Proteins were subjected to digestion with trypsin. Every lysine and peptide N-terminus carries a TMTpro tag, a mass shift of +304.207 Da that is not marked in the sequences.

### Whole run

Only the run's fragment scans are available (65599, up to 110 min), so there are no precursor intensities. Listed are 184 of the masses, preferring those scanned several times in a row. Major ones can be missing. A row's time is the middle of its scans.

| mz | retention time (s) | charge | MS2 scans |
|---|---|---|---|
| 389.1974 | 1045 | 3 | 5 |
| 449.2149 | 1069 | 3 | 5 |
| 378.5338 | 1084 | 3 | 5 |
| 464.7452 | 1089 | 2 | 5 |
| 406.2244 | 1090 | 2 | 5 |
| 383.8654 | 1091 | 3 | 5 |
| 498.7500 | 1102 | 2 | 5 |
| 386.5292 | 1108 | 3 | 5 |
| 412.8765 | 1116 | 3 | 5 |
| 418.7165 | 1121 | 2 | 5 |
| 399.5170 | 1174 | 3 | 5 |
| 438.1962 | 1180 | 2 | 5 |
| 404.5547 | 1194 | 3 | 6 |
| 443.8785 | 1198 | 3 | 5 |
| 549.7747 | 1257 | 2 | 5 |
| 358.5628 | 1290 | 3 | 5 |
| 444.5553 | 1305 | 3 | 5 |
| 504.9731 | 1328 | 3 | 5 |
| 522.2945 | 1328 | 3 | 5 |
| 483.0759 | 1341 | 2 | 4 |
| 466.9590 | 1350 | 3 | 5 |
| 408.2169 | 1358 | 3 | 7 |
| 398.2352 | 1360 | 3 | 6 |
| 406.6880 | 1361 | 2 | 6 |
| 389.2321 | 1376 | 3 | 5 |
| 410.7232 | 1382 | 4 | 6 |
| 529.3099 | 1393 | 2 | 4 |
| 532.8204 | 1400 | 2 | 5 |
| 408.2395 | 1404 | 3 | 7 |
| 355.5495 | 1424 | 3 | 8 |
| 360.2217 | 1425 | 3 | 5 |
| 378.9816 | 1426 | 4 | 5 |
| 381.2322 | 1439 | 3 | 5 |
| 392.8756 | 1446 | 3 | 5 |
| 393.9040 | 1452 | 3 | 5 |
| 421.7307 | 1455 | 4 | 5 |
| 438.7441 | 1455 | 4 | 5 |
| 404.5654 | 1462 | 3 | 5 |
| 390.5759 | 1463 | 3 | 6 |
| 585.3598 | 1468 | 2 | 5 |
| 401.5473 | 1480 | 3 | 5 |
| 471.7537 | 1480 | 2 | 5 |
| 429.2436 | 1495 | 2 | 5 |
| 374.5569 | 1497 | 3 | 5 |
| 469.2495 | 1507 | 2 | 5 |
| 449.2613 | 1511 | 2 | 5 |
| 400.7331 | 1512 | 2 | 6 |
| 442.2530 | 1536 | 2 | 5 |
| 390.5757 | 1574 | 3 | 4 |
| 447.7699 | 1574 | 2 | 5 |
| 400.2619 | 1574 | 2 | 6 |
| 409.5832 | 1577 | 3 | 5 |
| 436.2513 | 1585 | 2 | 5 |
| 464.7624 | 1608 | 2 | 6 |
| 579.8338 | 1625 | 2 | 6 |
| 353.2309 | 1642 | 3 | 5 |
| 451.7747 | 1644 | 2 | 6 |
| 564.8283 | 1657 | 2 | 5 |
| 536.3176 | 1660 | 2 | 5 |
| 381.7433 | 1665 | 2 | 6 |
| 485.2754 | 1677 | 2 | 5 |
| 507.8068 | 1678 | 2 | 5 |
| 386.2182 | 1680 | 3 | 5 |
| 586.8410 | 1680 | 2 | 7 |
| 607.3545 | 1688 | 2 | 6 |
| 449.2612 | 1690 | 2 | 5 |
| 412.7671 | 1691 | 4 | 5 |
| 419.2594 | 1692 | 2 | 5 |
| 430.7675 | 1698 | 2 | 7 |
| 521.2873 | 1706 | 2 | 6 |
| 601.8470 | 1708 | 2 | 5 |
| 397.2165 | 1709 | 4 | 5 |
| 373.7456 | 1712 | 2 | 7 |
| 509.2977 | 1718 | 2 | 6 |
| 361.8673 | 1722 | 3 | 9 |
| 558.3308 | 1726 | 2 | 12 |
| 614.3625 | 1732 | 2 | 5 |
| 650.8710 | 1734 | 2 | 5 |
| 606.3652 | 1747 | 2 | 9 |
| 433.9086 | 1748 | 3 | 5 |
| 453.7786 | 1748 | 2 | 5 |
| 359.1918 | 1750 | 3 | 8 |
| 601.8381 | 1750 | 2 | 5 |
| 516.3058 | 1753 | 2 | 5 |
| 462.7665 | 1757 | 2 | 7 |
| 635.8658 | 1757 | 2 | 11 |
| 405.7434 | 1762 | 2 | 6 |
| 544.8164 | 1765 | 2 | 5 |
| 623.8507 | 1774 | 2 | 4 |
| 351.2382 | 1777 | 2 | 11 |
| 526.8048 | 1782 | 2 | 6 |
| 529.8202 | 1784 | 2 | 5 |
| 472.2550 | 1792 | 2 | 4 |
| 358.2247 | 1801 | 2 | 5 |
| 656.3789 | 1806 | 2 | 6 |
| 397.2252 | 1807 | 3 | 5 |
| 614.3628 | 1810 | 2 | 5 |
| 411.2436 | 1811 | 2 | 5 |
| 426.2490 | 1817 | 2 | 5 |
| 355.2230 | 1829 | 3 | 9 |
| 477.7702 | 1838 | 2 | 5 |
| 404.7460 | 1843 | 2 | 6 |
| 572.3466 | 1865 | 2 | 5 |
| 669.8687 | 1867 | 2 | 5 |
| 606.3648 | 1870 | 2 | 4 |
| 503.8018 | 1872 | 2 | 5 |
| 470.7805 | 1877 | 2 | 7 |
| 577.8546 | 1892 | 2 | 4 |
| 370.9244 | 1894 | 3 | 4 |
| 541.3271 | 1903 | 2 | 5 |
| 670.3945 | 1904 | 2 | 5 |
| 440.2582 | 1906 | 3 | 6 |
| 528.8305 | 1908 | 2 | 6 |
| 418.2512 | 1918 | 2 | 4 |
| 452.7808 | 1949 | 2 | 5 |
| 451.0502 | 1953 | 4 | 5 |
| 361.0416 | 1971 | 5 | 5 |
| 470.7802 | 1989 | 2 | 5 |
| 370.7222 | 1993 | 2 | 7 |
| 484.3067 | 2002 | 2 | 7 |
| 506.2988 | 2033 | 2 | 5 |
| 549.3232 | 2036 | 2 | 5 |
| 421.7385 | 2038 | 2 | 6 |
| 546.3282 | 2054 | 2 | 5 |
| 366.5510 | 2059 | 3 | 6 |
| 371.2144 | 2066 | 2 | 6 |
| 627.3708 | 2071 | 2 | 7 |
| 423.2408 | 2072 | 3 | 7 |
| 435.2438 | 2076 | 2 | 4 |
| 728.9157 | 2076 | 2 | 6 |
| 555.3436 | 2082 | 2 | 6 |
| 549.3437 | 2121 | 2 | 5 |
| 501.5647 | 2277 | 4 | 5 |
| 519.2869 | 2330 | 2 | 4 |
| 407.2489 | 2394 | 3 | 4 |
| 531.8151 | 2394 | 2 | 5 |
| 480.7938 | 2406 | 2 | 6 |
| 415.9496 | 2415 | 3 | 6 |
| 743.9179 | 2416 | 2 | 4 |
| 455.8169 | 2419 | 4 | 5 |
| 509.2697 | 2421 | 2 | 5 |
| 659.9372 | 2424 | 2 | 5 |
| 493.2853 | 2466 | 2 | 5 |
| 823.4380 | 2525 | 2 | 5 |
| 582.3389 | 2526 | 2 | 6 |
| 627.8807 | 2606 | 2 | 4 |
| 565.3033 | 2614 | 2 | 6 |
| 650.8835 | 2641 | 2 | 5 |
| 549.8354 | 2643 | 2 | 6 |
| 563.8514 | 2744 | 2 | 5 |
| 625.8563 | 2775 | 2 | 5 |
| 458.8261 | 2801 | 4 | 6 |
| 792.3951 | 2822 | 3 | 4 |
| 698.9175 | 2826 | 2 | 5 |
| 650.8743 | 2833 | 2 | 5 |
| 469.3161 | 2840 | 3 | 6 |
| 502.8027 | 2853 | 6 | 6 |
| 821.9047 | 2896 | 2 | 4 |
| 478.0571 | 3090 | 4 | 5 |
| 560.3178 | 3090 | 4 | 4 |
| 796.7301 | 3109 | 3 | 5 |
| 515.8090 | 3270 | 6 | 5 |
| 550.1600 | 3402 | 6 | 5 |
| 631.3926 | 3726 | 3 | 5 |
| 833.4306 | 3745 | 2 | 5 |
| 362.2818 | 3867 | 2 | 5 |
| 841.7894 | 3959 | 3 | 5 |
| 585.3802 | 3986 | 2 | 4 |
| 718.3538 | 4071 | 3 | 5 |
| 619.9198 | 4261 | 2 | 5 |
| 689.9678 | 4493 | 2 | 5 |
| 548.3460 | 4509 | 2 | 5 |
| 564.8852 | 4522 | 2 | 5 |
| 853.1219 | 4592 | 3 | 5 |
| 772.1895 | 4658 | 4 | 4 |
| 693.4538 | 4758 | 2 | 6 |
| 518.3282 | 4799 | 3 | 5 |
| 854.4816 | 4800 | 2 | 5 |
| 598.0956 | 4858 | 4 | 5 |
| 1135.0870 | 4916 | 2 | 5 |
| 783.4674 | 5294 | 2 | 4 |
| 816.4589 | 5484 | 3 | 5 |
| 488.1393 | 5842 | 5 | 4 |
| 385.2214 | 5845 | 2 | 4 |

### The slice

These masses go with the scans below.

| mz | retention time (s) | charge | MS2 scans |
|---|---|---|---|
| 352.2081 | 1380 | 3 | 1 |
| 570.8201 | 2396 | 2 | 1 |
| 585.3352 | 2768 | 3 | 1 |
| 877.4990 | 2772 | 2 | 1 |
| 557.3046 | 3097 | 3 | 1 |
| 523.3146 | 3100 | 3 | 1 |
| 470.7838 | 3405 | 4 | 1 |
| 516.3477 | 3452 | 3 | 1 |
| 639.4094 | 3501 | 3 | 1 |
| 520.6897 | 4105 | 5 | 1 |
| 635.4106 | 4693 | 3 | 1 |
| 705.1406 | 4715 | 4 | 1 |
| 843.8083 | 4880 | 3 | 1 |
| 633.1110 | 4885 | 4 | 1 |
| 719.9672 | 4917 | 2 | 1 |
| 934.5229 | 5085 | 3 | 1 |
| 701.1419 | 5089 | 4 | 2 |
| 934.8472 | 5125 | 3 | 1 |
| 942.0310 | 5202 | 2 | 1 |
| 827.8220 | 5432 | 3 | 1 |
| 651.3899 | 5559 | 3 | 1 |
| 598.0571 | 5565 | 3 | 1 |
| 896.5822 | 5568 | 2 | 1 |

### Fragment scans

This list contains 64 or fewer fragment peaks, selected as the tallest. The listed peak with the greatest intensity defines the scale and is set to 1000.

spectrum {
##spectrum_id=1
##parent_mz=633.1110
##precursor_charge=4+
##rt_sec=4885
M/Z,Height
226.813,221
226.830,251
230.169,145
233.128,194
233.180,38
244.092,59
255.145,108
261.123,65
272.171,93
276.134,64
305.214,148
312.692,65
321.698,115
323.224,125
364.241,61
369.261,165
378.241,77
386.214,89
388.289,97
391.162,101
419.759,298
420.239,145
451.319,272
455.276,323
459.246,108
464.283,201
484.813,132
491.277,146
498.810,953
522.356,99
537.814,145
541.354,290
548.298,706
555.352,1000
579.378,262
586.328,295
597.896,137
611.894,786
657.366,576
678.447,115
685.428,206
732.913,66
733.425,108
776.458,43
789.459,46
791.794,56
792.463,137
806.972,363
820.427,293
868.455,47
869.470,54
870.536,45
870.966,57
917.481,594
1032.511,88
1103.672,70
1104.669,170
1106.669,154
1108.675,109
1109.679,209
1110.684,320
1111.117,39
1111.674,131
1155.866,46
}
Peak assignments: 272.17 -> y2, 386.21 -> y3, 586.33 -> y5, 657.37 -> y6, 820.43 -> y7, 917.48 -> y8, 459.25 -> y8++, 1032.51 -> y9, 369.26 -> b1++, 498.81 -> b3++, 555.35 -> b4++, 611.89 -> b5++, 685.43 -> b6++, 806.97 -> b8++, 255.15 -> y2-NH3, 233.13 -> int(PY-CO), 244.09 -> int(QD), 261.12 -> int(PY), 276.13 -> int(FQ), 391.16 -> int(FQD), 305.21 -> intact tag
Putative peptide: KMQIIFQDPYASLNPR
Reliability: high
Lower-ranked matches: none

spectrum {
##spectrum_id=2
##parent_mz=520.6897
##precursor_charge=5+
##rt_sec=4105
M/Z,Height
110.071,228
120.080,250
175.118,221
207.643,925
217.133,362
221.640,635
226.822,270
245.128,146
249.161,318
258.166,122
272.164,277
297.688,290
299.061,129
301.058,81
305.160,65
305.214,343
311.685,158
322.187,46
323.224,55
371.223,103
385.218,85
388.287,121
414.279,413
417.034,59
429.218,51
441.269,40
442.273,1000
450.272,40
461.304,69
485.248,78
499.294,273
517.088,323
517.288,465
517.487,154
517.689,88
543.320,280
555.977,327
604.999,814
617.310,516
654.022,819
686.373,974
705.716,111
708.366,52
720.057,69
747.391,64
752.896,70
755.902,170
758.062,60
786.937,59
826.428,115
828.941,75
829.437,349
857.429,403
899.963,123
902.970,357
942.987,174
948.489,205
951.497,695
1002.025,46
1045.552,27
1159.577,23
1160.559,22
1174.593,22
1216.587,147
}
Peak assignments: 175.12 -> y1, 322.19 -> y2, 485.25 -> y3, 857.43 -> y6, 429.22 -> y6++, 617.31 -> y9++, 555.98 -> y10+++, 605.00 -> y11+++, 654.02 -> y12+++, 686.37 -> y13+++, 720.06 -> y14+++, 442.27 -> b1, 221.64 -> b1++, 543.32 -> b2, 272.16 -> b2++, 305.16 -> y2-NH3, 1159.58 -> y8-NH3, 1216.59 -> y9-NH3, 311.69 -> b3-H2O++, 385.22 -> b4-H2O++, 414.28 -> a1, 517.09 -> parent-H2O^5, 517.29 -> parent-NH3^5, 217.13 -> int(PF-CO), 245.13 -> int(PF), 110.07 -> Imm-H, 120.08 -> Imm-F, 305.21 -> intact tag, 517.49 -> parent-NH3^5 13C, 517.69 -> parent-NH3^5 13C2
Putative peptide: HTPFFKGYRPQFYFR
Reliability: high
Lower-ranked matches: none

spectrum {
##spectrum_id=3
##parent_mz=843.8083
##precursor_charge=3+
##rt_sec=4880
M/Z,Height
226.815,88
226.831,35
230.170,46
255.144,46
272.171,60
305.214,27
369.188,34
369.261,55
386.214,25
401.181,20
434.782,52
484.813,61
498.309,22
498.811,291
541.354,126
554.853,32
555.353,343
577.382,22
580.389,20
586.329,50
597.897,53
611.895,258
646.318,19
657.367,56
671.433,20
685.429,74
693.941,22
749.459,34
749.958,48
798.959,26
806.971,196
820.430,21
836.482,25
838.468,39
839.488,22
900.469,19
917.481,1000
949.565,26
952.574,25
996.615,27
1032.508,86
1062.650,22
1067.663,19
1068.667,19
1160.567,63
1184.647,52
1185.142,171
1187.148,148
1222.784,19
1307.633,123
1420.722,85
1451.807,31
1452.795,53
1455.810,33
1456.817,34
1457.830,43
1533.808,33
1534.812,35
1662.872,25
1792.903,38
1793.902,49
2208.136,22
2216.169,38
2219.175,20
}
The same neutral mass as scan 1, at another charge and at about the same time. The peaks in common include scan 1's b8++, y2, y3, y5, y6, y7, y8 and y9.
Peak assignments: 272.17 -> y2, 386.21 -> y3, 586.33 -> y5, 657.37 -> y6, 820.43 -> y7, 917.48 -> y8, 1032.51 -> y9, 1160.57 -> y10, 1307.63 -> y11, 1420.72 -> y12, 1533.81 -> y13, 1792.90 -> y15, 369.26 -> b1++, 434.78 -> b2++, 996.62 -> b3, 498.81 -> b3++, 555.35 -> b4++, 1222.78 -> b5, 611.90 -> b5++, 685.43 -> b6++, 749.46 -> b7++, 806.97 -> b8++, 255.14 -> y2-NH3, 369.19 -> y3-NH3, 646.32 -> int(PYASLN), 305.21 -> intact tag, 749.96 -> b7++ 13C, 1534.81 -> y13 13C, 1793.90 -> y15 13C
Putative peptide: KMQIIFQDPYASLNPR
Reliability: high
Lower-ranked matches: none

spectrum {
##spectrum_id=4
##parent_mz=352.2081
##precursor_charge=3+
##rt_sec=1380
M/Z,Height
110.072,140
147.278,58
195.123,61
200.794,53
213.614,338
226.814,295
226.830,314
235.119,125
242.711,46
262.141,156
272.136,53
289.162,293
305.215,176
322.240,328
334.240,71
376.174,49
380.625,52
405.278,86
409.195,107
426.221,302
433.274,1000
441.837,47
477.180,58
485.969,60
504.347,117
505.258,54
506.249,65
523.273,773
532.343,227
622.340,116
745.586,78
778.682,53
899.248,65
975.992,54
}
Peak assignments: 289.16 -> y3, 426.22 -> y4, 213.61 -> y4++, 523.27 -> y5, 262.14 -> y5++, 622.34 -> y6, 433.27 -> b1, 532.34 -> b2, 272.14 -> y3-NH3, 409.20 -> y4-NH3, 506.25 -> y5-NH3, 405.28 -> a1, 504.35 -> a2, 235.12 -> int(PH), 110.07 -> Imm-H, 305.22 -> intact tag
Putative peptide: QVPHGGR
Reliability: medium
Lower-ranked matches: none

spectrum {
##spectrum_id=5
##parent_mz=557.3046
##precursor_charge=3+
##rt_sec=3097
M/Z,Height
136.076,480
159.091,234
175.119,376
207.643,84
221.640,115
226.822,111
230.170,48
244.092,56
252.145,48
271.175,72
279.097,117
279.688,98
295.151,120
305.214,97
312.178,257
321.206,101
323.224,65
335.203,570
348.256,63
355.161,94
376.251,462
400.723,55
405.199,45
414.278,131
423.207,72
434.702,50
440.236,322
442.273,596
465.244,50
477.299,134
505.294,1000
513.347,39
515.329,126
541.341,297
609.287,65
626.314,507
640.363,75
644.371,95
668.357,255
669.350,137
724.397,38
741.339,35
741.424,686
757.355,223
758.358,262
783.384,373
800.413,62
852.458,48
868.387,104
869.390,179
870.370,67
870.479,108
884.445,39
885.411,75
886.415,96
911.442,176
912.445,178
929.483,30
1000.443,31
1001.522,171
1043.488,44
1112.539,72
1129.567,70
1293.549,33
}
Peak assignments: 175.12 -> y1, 515.33 -> y4, 644.37 -> y5, 741.42 -> y6, 1129.57 -> y9, 442.27 -> b1, 221.64 -> b1++, 541.34 -> b2, 271.18 -> b2++, 335.20 -> b3++, 400.72 -> b4++, 929.48 -> b5, 465.24 -> b5++, 724.40 -> y6-NH3, 852.46 -> y7-H2O, 1112.54 -> y9-NH3, 414.28 -> a1, 513.35 -> a2, 355.16 -> int(PEQ), 305.21 -> intact tag
Putative peptide: HVQMEPEQVLR
Reliability: high
Lower-ranked matches: none
Looks chimeric with: AEYDQMWQHR (3+), giving 312.18 -> y2, 440.24 -> y3, 505.29 -> b2, 626.31 -> y4, 668.36 -> b3, 757.36 -> y5, 783.38 -> b4, 885.41 -> y6, 911.44 -> b5, 1000.44 -> y7

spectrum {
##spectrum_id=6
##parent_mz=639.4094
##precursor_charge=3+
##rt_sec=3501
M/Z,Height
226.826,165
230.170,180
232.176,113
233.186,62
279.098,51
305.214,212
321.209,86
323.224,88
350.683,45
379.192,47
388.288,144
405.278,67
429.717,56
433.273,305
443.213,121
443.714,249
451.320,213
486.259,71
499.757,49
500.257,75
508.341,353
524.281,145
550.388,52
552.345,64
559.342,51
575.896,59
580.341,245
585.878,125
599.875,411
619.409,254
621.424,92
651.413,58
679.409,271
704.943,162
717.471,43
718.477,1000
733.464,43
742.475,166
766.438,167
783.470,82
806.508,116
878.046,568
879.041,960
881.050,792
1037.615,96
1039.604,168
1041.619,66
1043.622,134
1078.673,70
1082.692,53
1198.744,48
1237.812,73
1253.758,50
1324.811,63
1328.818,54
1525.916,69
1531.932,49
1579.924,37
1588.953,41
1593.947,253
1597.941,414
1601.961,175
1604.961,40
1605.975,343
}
Peak assignments: 451.32 -> y1, 508.34 -> y2, 621.42 -> y3, 718.48 -> y4, 575.90 -> y5++, 1237.81 -> y6, 619.41 -> y6++, 742.48 -> y8++, 433.27 -> b1, 580.34 -> b2, 679.41 -> b3, 766.44 -> b4, 1198.74 -> b5, 599.88 -> b5++, 704.94 -> b7++, 405.28 -> a1, 552.35 -> a2, 651.41 -> a3, 305.21 -> intact tag
Putative peptide: QFVSKPIGK
Reliability: high
Lower-ranked matches: none

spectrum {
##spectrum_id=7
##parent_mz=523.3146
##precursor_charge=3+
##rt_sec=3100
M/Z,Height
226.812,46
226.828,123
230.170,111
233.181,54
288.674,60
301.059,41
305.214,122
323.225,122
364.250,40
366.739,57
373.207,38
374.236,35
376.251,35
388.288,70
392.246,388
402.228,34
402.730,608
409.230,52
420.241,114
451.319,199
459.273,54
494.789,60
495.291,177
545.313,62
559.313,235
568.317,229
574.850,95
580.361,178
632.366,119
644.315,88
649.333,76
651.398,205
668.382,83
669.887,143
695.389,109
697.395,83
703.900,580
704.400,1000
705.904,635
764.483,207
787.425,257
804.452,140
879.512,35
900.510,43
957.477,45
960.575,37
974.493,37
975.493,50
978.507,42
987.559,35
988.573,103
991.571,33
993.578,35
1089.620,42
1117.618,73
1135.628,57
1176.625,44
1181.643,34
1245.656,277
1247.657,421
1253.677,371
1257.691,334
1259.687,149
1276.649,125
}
Peak assignments: 451.32 -> y1, 580.36 -> y2, 651.40 -> y3, 764.48 -> y4, 879.51 -> y5, 574.85 -> y7++, 420.24 -> b1, 288.67 -> b2++, 804.45 -> b4, 402.73 -> b4++, 459.27 -> b5++, 988.57 -> b6, 494.79 -> b6++, 1117.62 -> b7, 559.31 -> b7++, 374.24 -> y4-NH3++, 787.43 -> b4-NH3, 900.51 -> b5-NH3, 392.25 -> a1, 960.58 -> a6, 1089.62 -> a7, 305.21 -> intact tag
Putative peptide: DRLDLAEK
Reliability: high
Lower-ranked matches: none

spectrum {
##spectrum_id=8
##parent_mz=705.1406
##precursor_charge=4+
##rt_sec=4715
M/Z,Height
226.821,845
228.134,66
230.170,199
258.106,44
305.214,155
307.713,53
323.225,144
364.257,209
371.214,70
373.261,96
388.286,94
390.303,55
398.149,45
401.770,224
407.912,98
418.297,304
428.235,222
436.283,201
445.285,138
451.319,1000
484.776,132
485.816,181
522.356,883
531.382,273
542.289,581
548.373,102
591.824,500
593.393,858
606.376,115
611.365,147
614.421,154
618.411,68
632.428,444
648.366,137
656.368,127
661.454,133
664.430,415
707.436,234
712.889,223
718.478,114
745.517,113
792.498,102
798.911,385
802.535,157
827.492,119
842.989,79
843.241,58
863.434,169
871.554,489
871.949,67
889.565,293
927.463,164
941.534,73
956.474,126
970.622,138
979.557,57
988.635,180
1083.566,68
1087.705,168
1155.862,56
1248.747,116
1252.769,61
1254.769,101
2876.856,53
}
Peak assignments: 451.32 -> y1, 522.36 -> y2, 593.39 -> y3, 664.43 -> y4, 827.49 -> y5, 941.53 -> y6, 418.30 -> b1, 531.38 -> b2, 632.43 -> b3, 745.52 -> b4, 802.54 -> b5, 889.57 -> b6, 988.64 -> b7, 1087.71 -> b8, 956.47 -> y17-NH3++, 614.42 -> b3-H2O, 871.55 -> b6-H2O, 970.62 -> b7-H2O, 390.30 -> a1, 305.21 -> intact tag
Putative peptide: IITIGSVVGTM[Oxidation]GNGGQANYAAAK
Reliability: high
Lower-ranked matches: none

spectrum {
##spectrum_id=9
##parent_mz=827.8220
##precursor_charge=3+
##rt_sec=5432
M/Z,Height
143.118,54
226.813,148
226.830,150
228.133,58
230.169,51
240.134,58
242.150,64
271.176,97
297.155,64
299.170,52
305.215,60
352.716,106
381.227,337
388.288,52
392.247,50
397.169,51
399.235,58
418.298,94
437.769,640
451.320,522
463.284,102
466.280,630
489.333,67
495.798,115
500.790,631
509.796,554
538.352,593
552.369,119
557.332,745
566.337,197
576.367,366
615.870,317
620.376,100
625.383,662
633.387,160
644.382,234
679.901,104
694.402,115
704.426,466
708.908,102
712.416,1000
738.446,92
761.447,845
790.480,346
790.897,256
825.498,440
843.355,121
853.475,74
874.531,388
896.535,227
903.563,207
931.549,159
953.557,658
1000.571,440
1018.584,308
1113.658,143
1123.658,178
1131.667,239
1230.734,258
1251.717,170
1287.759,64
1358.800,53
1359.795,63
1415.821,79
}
Peak assignments: 451.32 -> y1, 538.35 -> y2, 625.38 -> y3, 712.42 -> y4, 825.50 -> y5, 896.54 -> y6, 953.56 -> y7, 1123.66 -> y9, 1251.72 -> y11, 392.25 -> b1, 463.28 -> b2, 576.37 -> b3, 633.39 -> b4, 704.43 -> b5, 761.45 -> b6, 874.53 -> b7, 931.55 -> b8, 1018.58 -> b9, 1131.67 -> b10, 1230.73 -> b11, 1287.76 -> b12, 1358.80 -> b13, 1415.82 -> b14, 694.40 -> y4-H2O, 1000.57 -> b9-H2O, 1113.66 -> b10-H2O, 903.56 -> a8, 228.13 -> int(GLG), 242.15 -> int(AIG), 299.17 -> int(IGAG), 305.22 -> intact tag, 1359.80 -> b13 13C
Putative peptide: SAIGAGLGSLVGAGIGALSSSK
Reliability: high
Lower-ranked matches: none

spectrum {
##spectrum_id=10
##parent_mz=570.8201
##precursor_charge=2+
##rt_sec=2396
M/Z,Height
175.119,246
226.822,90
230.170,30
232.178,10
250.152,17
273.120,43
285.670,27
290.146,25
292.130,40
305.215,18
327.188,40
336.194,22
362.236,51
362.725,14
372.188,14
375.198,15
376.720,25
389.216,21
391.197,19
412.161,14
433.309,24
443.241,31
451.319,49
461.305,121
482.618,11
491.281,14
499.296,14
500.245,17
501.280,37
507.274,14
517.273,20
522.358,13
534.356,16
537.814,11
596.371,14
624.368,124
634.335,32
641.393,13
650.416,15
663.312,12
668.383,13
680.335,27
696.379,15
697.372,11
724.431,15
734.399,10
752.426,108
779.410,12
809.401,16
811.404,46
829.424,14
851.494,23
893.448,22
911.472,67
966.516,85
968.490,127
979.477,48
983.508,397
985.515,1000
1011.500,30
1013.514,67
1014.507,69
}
Peak assignments: 175.12 -> y1, 290.15 -> y2, 389.22 -> y3, 517.27 -> y4, 680.34 -> y5, 779.41 -> y6, 362.24 -> b1, 461.31 -> b2, 624.37 -> b3, 752.43 -> b4, 851.49 -> b5, 966.52 -> b6, 273.12 -> y2-NH3, 372.19 -> y3-NH3, 500.25 -> y4-NH3, 663.31 -> y5-NH3, 433.31 -> a2, 596.37 -> a3, 724.43 -> a4, 391.20 -> int(VYQ), 305.22 -> intact tag
Putative peptide: GVYQVDR
Reliability: high
Lower-ranked matches: none

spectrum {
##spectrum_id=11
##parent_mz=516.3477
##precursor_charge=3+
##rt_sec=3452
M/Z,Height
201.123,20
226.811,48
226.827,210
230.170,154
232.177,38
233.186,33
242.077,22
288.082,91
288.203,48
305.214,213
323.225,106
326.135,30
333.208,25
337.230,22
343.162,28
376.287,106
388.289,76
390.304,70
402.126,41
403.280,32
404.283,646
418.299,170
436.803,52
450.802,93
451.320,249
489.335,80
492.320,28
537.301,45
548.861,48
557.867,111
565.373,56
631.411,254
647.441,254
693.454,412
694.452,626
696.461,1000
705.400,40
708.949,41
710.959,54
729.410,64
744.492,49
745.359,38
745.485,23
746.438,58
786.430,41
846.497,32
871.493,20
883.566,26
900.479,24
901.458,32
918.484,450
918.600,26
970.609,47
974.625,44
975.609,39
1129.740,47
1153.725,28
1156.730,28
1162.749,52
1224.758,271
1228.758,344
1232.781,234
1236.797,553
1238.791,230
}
Peak assignments: 451.32 -> y1, 647.44 -> y3, 1129.74 -> y8, 565.37 -> y8++, 418.30 -> b1, 489.34 -> b2, 744.49 -> b5, 450.80 -> b6++, 548.86 -> b8++, 883.57 -> b6-NH3, 390.30 -> a1, 305.21 -> intact tag
Putative peptide: IALAARPVK
Reliability: fairly high
Lower-ranked matches: none

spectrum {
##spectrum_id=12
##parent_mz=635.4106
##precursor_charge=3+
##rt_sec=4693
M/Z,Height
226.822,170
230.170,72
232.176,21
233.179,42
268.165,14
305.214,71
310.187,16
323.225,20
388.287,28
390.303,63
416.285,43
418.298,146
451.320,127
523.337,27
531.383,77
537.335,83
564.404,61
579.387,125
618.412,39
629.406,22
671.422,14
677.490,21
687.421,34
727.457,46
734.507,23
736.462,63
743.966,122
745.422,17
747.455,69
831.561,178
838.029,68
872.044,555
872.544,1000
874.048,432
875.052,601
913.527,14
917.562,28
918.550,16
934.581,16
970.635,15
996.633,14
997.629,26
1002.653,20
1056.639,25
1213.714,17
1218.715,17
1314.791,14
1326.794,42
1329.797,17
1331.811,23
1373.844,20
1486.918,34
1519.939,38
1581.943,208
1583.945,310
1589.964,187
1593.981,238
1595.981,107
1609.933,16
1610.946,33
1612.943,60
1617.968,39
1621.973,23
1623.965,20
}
Peak assignments: 451.32 -> y1, 564.40 -> y2, 677.49 -> y3, 734.51 -> y4, 831.56 -> y5, 416.29 -> y5++, 579.39 -> y8++, 1373.84 -> y10, 687.42 -> y10++, 1486.92 -> y11, 743.97 -> y11++, 418.30 -> b1, 531.38 -> b2, 618.41 -> b3, 747.46 -> b4, 917.56 -> b6, 537.34 -> b7++, 727.46 -> b11++, 970.64 -> y6-NH3, 1056.64 -> b7-NH3, 390.30 -> a1, 629.41 -> parent-H2O+++, 268.17 -> int(PGL), 305.21 -> intact tag
Putative peptide: ILSEGLRPGLLK
Reliability: high
Lower-ranked matches: none

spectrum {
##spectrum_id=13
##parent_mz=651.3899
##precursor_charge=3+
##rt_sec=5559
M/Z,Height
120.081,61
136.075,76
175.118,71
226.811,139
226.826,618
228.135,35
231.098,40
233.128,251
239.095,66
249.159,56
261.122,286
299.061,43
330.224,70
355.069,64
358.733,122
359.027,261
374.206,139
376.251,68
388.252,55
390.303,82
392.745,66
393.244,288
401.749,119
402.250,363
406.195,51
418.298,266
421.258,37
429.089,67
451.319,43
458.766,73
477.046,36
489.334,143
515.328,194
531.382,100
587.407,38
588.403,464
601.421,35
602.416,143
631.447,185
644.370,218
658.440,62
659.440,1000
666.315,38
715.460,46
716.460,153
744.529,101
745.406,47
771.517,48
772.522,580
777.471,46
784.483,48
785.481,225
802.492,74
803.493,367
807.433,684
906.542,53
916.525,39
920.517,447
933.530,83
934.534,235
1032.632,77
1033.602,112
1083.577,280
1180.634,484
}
Peak assignments: 175.12 -> y1, 515.33 -> y4, 644.37 -> y5, 807.43 -> y6, 920.52 -> y7, 1083.58 -> y8, 1180.63 -> y9, 418.30 -> b1, 531.38 -> b2, 588.40 -> b3, 659.44 -> b4, 772.52 -> b5, 1032.63 -> b7, 390.30 -> a1, 631.45 -> a4, 744.53 -> a5, 228.14 -> int(IN), 233.13 -> int(PY-CO), 261.12 -> int(PY), 374.21 -> int(LPY), 406.20 -> int(LYE), 666.32 -> int(PYLYE), 136.08 -> Imm-Y
Putative peptide: IIGALPYLYEINLR
Reliability: high
Lower-ranked matches: none

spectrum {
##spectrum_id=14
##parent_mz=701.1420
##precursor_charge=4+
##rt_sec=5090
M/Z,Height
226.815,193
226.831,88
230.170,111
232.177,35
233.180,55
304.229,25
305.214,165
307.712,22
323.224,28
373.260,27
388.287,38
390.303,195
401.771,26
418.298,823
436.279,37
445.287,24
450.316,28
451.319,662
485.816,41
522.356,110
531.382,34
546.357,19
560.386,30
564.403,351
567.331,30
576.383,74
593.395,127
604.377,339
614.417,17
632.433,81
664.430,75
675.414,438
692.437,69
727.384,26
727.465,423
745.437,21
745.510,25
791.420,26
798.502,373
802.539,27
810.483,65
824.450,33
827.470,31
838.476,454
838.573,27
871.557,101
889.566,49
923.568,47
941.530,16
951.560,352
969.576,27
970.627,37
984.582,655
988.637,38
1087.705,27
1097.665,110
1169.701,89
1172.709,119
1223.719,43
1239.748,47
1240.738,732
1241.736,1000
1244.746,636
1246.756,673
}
Relative to scan 8, this peptide measures about 15.99 Da lighter. Shared peaks include that scan's b6, b7, b8, y1, y2, y3, y4 and y6.
Peak assignments: 451.32 -> y1, 522.36 -> y2, 593.40 -> y3, 664.43 -> y4, 941.53 -> y6, 418.30 -> b1, 531.38 -> b2, 632.43 -> b3, 745.51 -> b4, 802.54 -> b5, 889.57 -> b6, 988.64 -> b7, 1087.71 -> b8, 614.42 -> b3-H2O, 871.56 -> b6-H2O, 970.63 -> b7-H2O, 390.30 -> a1, 305.21 -> intact tag
Putative peptide: IITIGSVVGTMGNGGQANYAAAK
Reliability: high
Lower-ranked matches: none

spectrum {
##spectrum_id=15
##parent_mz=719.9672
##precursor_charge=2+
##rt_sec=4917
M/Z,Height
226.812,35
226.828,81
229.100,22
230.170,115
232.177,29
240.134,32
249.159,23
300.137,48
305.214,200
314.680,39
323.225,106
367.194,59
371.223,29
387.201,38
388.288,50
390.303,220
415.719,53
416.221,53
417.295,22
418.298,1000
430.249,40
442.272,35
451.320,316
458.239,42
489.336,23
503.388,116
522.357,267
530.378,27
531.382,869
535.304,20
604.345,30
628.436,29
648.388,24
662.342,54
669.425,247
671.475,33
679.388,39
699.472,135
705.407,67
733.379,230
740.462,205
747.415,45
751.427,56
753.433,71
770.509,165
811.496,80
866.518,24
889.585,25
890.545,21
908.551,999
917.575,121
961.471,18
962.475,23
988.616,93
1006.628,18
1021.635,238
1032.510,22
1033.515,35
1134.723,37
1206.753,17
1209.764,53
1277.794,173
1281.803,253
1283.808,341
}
Peak assignments: 451.32 -> y1, 522.36 -> y2, 669.43 -> y3, 740.46 -> y4, 811.50 -> y5, 908.55 -> y6, 1021.64 -> y7, 418.30 -> b1, 531.38 -> b2, 628.44 -> b3, 699.47 -> b4, 770.51 -> b5, 917.58 -> b6, 988.62 -> b7, 390.30 -> a1, 503.39 -> a2, 671.48 -> a4, 889.59 -> a6, 240.13 -> int(PAA), 387.20 -> int(PAAF), 458.24 -> int(PAAFA), 305.21 -> intact tag
Putative peptide: LLPAAFAK
Reliability: high
Lower-ranked matches: none

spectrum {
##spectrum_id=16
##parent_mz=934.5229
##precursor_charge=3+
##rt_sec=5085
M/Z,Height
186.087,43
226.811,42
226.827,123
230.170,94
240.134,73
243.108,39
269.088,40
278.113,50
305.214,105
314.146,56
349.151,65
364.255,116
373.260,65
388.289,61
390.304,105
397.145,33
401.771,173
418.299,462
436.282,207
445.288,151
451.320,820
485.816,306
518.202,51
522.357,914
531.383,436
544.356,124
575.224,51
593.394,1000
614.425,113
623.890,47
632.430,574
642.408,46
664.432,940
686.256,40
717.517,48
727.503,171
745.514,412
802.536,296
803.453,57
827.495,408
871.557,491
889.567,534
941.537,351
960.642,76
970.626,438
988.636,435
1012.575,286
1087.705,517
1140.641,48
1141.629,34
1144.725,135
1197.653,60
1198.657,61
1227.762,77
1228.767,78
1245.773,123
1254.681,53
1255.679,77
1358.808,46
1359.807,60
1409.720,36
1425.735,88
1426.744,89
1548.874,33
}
The same neutral mass as scan 14, at another charge and at about the same time. Recurring here: that scan's b6, b7, b8, y1, y2, y3, y4 and y6.
Peak assignments: 451.32 -> y1, 522.36 -> y2, 593.39 -> y3, 664.43 -> y4, 827.50 -> y5, 941.54 -> y6, 1012.58 -> y7, 1140.64 -> y8, 1197.65 -> y9, 1254.68 -> y10, 1425.74 -> y12, 418.30 -> b1, 531.38 -> b2, 632.43 -> b3, 745.51 -> b4, 802.54 -> b5, 889.57 -> b6, 988.64 -> b7, 1087.71 -> b8, 1144.73 -> b9, 1245.77 -> b10, 614.43 -> b3-H2O, 727.50 -> b4-H2O, 871.56 -> b6-H2O, 970.63 -> b7-H2O, 1227.76 -> b10-H2O, 1358.81 -> b11-H2O, 390.30 -> a1, 717.52 -> a4, 960.64 -> a7, 186.09 -> int(GQ), 243.11 -> int(GGQ), 278.11 -> int(NY), 314.15 -> int(QAN), 349.15 -> int(ANY), 305.21 -> intact tag, 1198.66 -> y9 13C, 1228.77 -> b10-H2O 13C, 1255.68 -> y10 13C, 1359.81 -> b11-H2O 13C, 1426.74 -> y12 13C
Putative peptide: IITIGSVVGTMGNGGQANYAAAK
Reliability: high
Lower-ranked matches: none

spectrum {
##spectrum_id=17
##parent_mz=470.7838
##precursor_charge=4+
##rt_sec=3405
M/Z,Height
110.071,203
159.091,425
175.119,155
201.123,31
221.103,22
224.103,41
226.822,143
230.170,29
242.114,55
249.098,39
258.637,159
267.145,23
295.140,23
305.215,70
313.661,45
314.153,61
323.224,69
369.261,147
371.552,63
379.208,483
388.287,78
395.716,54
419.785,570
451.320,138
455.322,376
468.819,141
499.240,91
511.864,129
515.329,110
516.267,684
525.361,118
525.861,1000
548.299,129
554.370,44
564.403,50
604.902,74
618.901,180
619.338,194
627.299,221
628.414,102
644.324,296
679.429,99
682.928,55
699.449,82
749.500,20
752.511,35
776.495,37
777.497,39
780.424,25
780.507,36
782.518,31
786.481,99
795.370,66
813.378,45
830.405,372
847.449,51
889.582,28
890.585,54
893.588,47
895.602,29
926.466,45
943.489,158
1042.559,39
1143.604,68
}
Peak assignments: 175.12 -> y1, 379.21 -> y3, 516.27 -> y4, 258.64 -> y4++, 644.32 -> y5, 830.41 -> y6, 943.49 -> y7, 1042.56 -> y8, 1143.60 -> y9, 369.26 -> b1++, 419.79 -> b2++, 525.86 -> b4++, 618.90 -> b5++, 682.93 -> b6++, 499.24 -> y4-NH3, 627.30 -> y5-NH3, 314.15 -> y5-NH3++, 813.38 -> y6-NH3, 926.47 -> y7-NH3, 201.12 -> int(TV), 110.07 -> Imm-H, 159.09 -> Imm-W, 305.22 -> intact tag
Putative peptide: KTVIWQHGFR
Reliability: high
Lower-ranked matches: none

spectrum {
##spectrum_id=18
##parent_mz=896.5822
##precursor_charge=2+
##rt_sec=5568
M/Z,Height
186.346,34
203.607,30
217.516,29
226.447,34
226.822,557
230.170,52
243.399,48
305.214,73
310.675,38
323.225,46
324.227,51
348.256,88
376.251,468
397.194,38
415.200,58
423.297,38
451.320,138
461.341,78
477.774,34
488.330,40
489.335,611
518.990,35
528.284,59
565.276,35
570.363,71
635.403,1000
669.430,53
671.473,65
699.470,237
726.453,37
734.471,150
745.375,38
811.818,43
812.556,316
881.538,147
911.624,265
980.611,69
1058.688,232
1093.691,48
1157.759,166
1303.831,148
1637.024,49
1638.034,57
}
Peak assignments: 451.32 -> y1, 635.40 -> y3, 734.47 -> y4, 881.54 -> y5, 980.61 -> y6, 1093.69 -> y7, 1303.83 -> y9, 376.25 -> b1, 489.34 -> b2, 699.47 -> b4, 812.56 -> b5, 911.62 -> b6, 1058.69 -> b7, 1157.76 -> b8, 348.26 -> a1, 461.34 -> a2, 671.47 -> a4, 324.23 -> int(LPL), 423.30 -> int(PLLV), 570.36 -> int(PLLVF), 669.43 -> int(PLLVFV), 305.21 -> intact tag
Putative peptide: ALPLLVFVPSK
Reliability: high
Lower-ranked matches: none

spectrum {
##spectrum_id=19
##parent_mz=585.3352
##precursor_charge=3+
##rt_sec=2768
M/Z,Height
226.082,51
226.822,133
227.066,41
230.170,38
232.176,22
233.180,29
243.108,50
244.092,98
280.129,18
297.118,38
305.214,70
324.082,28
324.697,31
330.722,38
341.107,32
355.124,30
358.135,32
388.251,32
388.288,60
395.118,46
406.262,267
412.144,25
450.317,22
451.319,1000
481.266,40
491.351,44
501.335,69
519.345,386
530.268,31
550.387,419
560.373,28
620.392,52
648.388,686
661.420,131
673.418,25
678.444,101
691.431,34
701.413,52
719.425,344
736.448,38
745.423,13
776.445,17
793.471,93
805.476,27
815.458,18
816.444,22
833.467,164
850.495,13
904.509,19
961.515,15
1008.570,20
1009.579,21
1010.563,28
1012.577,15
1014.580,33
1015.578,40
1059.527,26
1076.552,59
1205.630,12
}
Peak assignments: 451.32 -> y1, 550.39 -> y2, 678.44 -> y3, 793.47 -> y4, 406.26 -> b1, 519.35 -> b2, 648.39 -> b3, 719.43 -> b4, 833.47 -> b5, 1076.55 -> b7, 661.42 -> y3-NH3, 776.45 -> y4-NH3, 904.51 -> y5-NH3, 501.34 -> b2-H2O, 701.41 -> b4-H2O, 815.46 -> b5-H2O, 816.44 -> b5-NH3, 1059.53 -> b7-NH3, 491.35 -> a2, 620.39 -> a3, 691.43 -> a4, 805.48 -> a5, 243.11 -> int(NQ), 244.09 -> int(QD), 358.14 -> int(NQD), 305.21 -> intact tag
Putative peptide: TIEANQDQVK
Reliability: high
Lower-ranked matches: none

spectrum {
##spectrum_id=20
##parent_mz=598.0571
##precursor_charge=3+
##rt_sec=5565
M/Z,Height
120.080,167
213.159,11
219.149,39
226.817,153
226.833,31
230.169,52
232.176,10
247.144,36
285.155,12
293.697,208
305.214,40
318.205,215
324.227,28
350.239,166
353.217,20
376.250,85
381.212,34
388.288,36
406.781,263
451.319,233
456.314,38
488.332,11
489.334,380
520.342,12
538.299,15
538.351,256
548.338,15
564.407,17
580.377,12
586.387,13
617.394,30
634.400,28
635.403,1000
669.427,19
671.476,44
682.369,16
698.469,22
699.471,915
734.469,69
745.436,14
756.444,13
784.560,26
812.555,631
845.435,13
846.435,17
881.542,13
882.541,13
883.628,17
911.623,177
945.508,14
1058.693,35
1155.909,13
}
Same neutral mass as scan 18, in a different charge state and at about the same time. The peaks in common include that scan's b4, b5, b6, b7, y1, y3, y4 and y5.
Peak assignments: 451.32 -> y1, 538.35 -> y2, 635.40 -> y3, 318.21 -> y3++, 734.47 -> y4, 881.54 -> y5, 376.25 -> b1, 489.33 -> b2, 586.39 -> b3, 699.47 -> b4, 812.56 -> b5, 911.62 -> b6, 1058.69 -> b7, 520.34 -> y2-H2O, 617.39 -> y3-H2O, 671.48 -> a4, 784.56 -> a5, 883.63 -> a6, 213.16 -> int(LV), 219.15 -> int(VF-CO), 247.14 -> int(VF), 324.23 -> int(LPL), 120.08 -> Imm-F, 305.21 -> intact tag, 882.54 -> y5 13C
Putative peptide: ALPLLVFVPSK
Reliability: high
Lower-ranked matches: none

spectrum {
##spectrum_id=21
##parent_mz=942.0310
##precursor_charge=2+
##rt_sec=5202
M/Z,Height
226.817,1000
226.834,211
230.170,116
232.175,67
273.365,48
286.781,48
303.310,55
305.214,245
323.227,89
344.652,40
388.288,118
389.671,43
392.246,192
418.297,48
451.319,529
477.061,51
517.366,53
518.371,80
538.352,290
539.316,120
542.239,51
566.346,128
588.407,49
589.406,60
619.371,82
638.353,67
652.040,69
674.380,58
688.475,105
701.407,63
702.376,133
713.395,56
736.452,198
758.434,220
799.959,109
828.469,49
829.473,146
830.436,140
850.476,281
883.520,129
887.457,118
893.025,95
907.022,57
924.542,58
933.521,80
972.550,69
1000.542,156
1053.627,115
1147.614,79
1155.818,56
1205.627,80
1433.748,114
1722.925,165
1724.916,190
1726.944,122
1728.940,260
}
Peak assignments: 451.32 -> y1, 566.35 -> y2, 736.45 -> y4, 883.52 -> y5, 1053.63 -> y7, 392.25 -> b1, 539.32 -> b2, 702.38 -> b3, 830.44 -> b4, 887.46 -> b5, 1000.54 -> b6, 1147.61 -> b7, 674.38 -> a3, 972.55 -> a6, 933.52 -> parent-NH3++, 305.21 -> intact tag
Putative peptide: SFYQGLFGLDK
Reliability: high
Lower-ranked matches: none

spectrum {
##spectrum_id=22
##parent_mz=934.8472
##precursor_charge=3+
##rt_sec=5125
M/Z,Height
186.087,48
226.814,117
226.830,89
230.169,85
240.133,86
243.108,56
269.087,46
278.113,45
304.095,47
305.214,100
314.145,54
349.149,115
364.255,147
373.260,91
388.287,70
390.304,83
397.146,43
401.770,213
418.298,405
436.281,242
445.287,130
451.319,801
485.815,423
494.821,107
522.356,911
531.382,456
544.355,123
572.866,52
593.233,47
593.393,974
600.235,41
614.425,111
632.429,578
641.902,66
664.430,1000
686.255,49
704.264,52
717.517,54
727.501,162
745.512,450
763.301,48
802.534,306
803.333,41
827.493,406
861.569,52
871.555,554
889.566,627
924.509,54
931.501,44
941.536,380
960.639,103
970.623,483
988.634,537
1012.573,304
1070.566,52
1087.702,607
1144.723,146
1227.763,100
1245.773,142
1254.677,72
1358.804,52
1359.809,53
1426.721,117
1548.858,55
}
Compared with scan 16, this peptide measures about 0.97 Da heavier. The peaks in common include scan 16's y1, y2, y3, y4, y5, y6, y7 and y10. Shifted by that mass: that scan's y12 to 1426.72.
Peak assignments: 451.32 -> y1, 522.36 -> y2, 593.39 -> y3, 664.43 -> y4, 827.49 -> y5, 941.54 -> y6, 1012.57 -> y7, 1254.68 -> y10, 1426.72 -> y12, 418.30 -> b1, 531.38 -> b2, 632.43 -> b3, 745.51 -> b4, 802.53 -> b5, 889.57 -> b6, 988.63 -> b7, 1087.70 -> b8, 1144.72 -> b9, 1245.77 -> b10, 1548.86 -> b13, 924.51 -> y6-NH3, 727.50 -> b4-H2O, 871.56 -> b6-H2O, 970.62 -> b7-H2O, 1227.76 -> b10-H2O, 1358.80 -> b11-H2O, 390.30 -> a1, 717.52 -> a4, 861.57 -> a6, 960.64 -> a7, 186.09 -> int(GQ), 243.11 -> int(GGQ), 278.11 -> int(NY), 304.10 -> int(MGN[Deamidated]), 314.15 -> int(QAN), 349.15 -> int(ANY), 305.21 -> intact tag, 1359.81 -> b11-H2O 13C
Putative peptide: IITIGSVVGTMGN[Deamidated]GGQANYAAAK
Reliability: fairly high
Lower-ranked matches: none

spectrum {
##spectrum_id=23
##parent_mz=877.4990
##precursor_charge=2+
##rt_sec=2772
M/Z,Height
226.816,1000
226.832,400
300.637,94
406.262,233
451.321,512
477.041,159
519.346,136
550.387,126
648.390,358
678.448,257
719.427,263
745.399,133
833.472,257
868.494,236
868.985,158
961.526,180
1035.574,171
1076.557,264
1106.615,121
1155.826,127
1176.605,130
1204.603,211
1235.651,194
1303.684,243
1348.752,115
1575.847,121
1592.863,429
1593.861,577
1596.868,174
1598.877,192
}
The same neutral mass as scan 19, in a different charge state and at about the same time. Recurring here: that scan's b2, b3, b4, b5, b7, y1, y2 and y3.
Peak assignments: 451.32 -> y1, 550.39 -> y2, 678.45 -> y3, 1035.57 -> y6, 1106.62 -> y7, 1235.65 -> y8, 1348.75 -> y9, 406.26 -> b1, 519.35 -> b2, 648.39 -> b3, 719.43 -> b4, 833.47 -> b5, 961.53 -> b6, 1076.56 -> b7, 1204.60 -> b8, 1303.68 -> b9, 868.49 -> parent-H2O++, 868.99 -> parent-NH3++
Putative peptide: TIEANQDQVK
Reliability: high
Lower-ranked matches: none

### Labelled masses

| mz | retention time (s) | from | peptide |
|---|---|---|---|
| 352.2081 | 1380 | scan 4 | QVPHGGR (uncertain) |
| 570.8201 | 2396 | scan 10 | GVYQVDR |
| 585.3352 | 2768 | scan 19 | TIEANQDQVK |
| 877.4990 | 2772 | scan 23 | TIEANQDQVK |
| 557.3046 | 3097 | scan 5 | HVQMEPEQVLR |
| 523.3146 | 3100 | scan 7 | DRLDLAEK |
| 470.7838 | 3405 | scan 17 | KTVIWQHGFR |
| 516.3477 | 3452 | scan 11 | IALAARPVK |
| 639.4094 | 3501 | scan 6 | QFVSKPIGK |
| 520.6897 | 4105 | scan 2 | HTPFFKGYRPQFYFR |
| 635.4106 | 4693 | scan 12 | ILSEGLRPGLLK |
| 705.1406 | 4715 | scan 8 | IITIGSVVGTM[Oxidation]GNGGQANYAAAK |
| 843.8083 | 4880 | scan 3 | KMQIIFQDPYASLNPR |
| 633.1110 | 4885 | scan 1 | KMQIIFQDPYASLNPR |
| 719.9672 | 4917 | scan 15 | LLPAAFAK |
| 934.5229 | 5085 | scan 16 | IITIGSVVGTMGNGGQANYAAAK |
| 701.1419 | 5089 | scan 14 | IITIGSVVGTMGNGGQANYAAAK |
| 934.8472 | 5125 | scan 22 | IITIGSVVGTMGN[Deamidated]GGQANYAAAK |
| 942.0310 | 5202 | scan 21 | SFYQGLFGLDK |
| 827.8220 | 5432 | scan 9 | SAIGAGLGSLVGAGIGALSSSK |
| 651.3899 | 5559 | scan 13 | IIGALPYLYEINLR |
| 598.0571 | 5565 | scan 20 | ALPLLVFVPSK |
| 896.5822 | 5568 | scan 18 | ALPLLVFVPSK |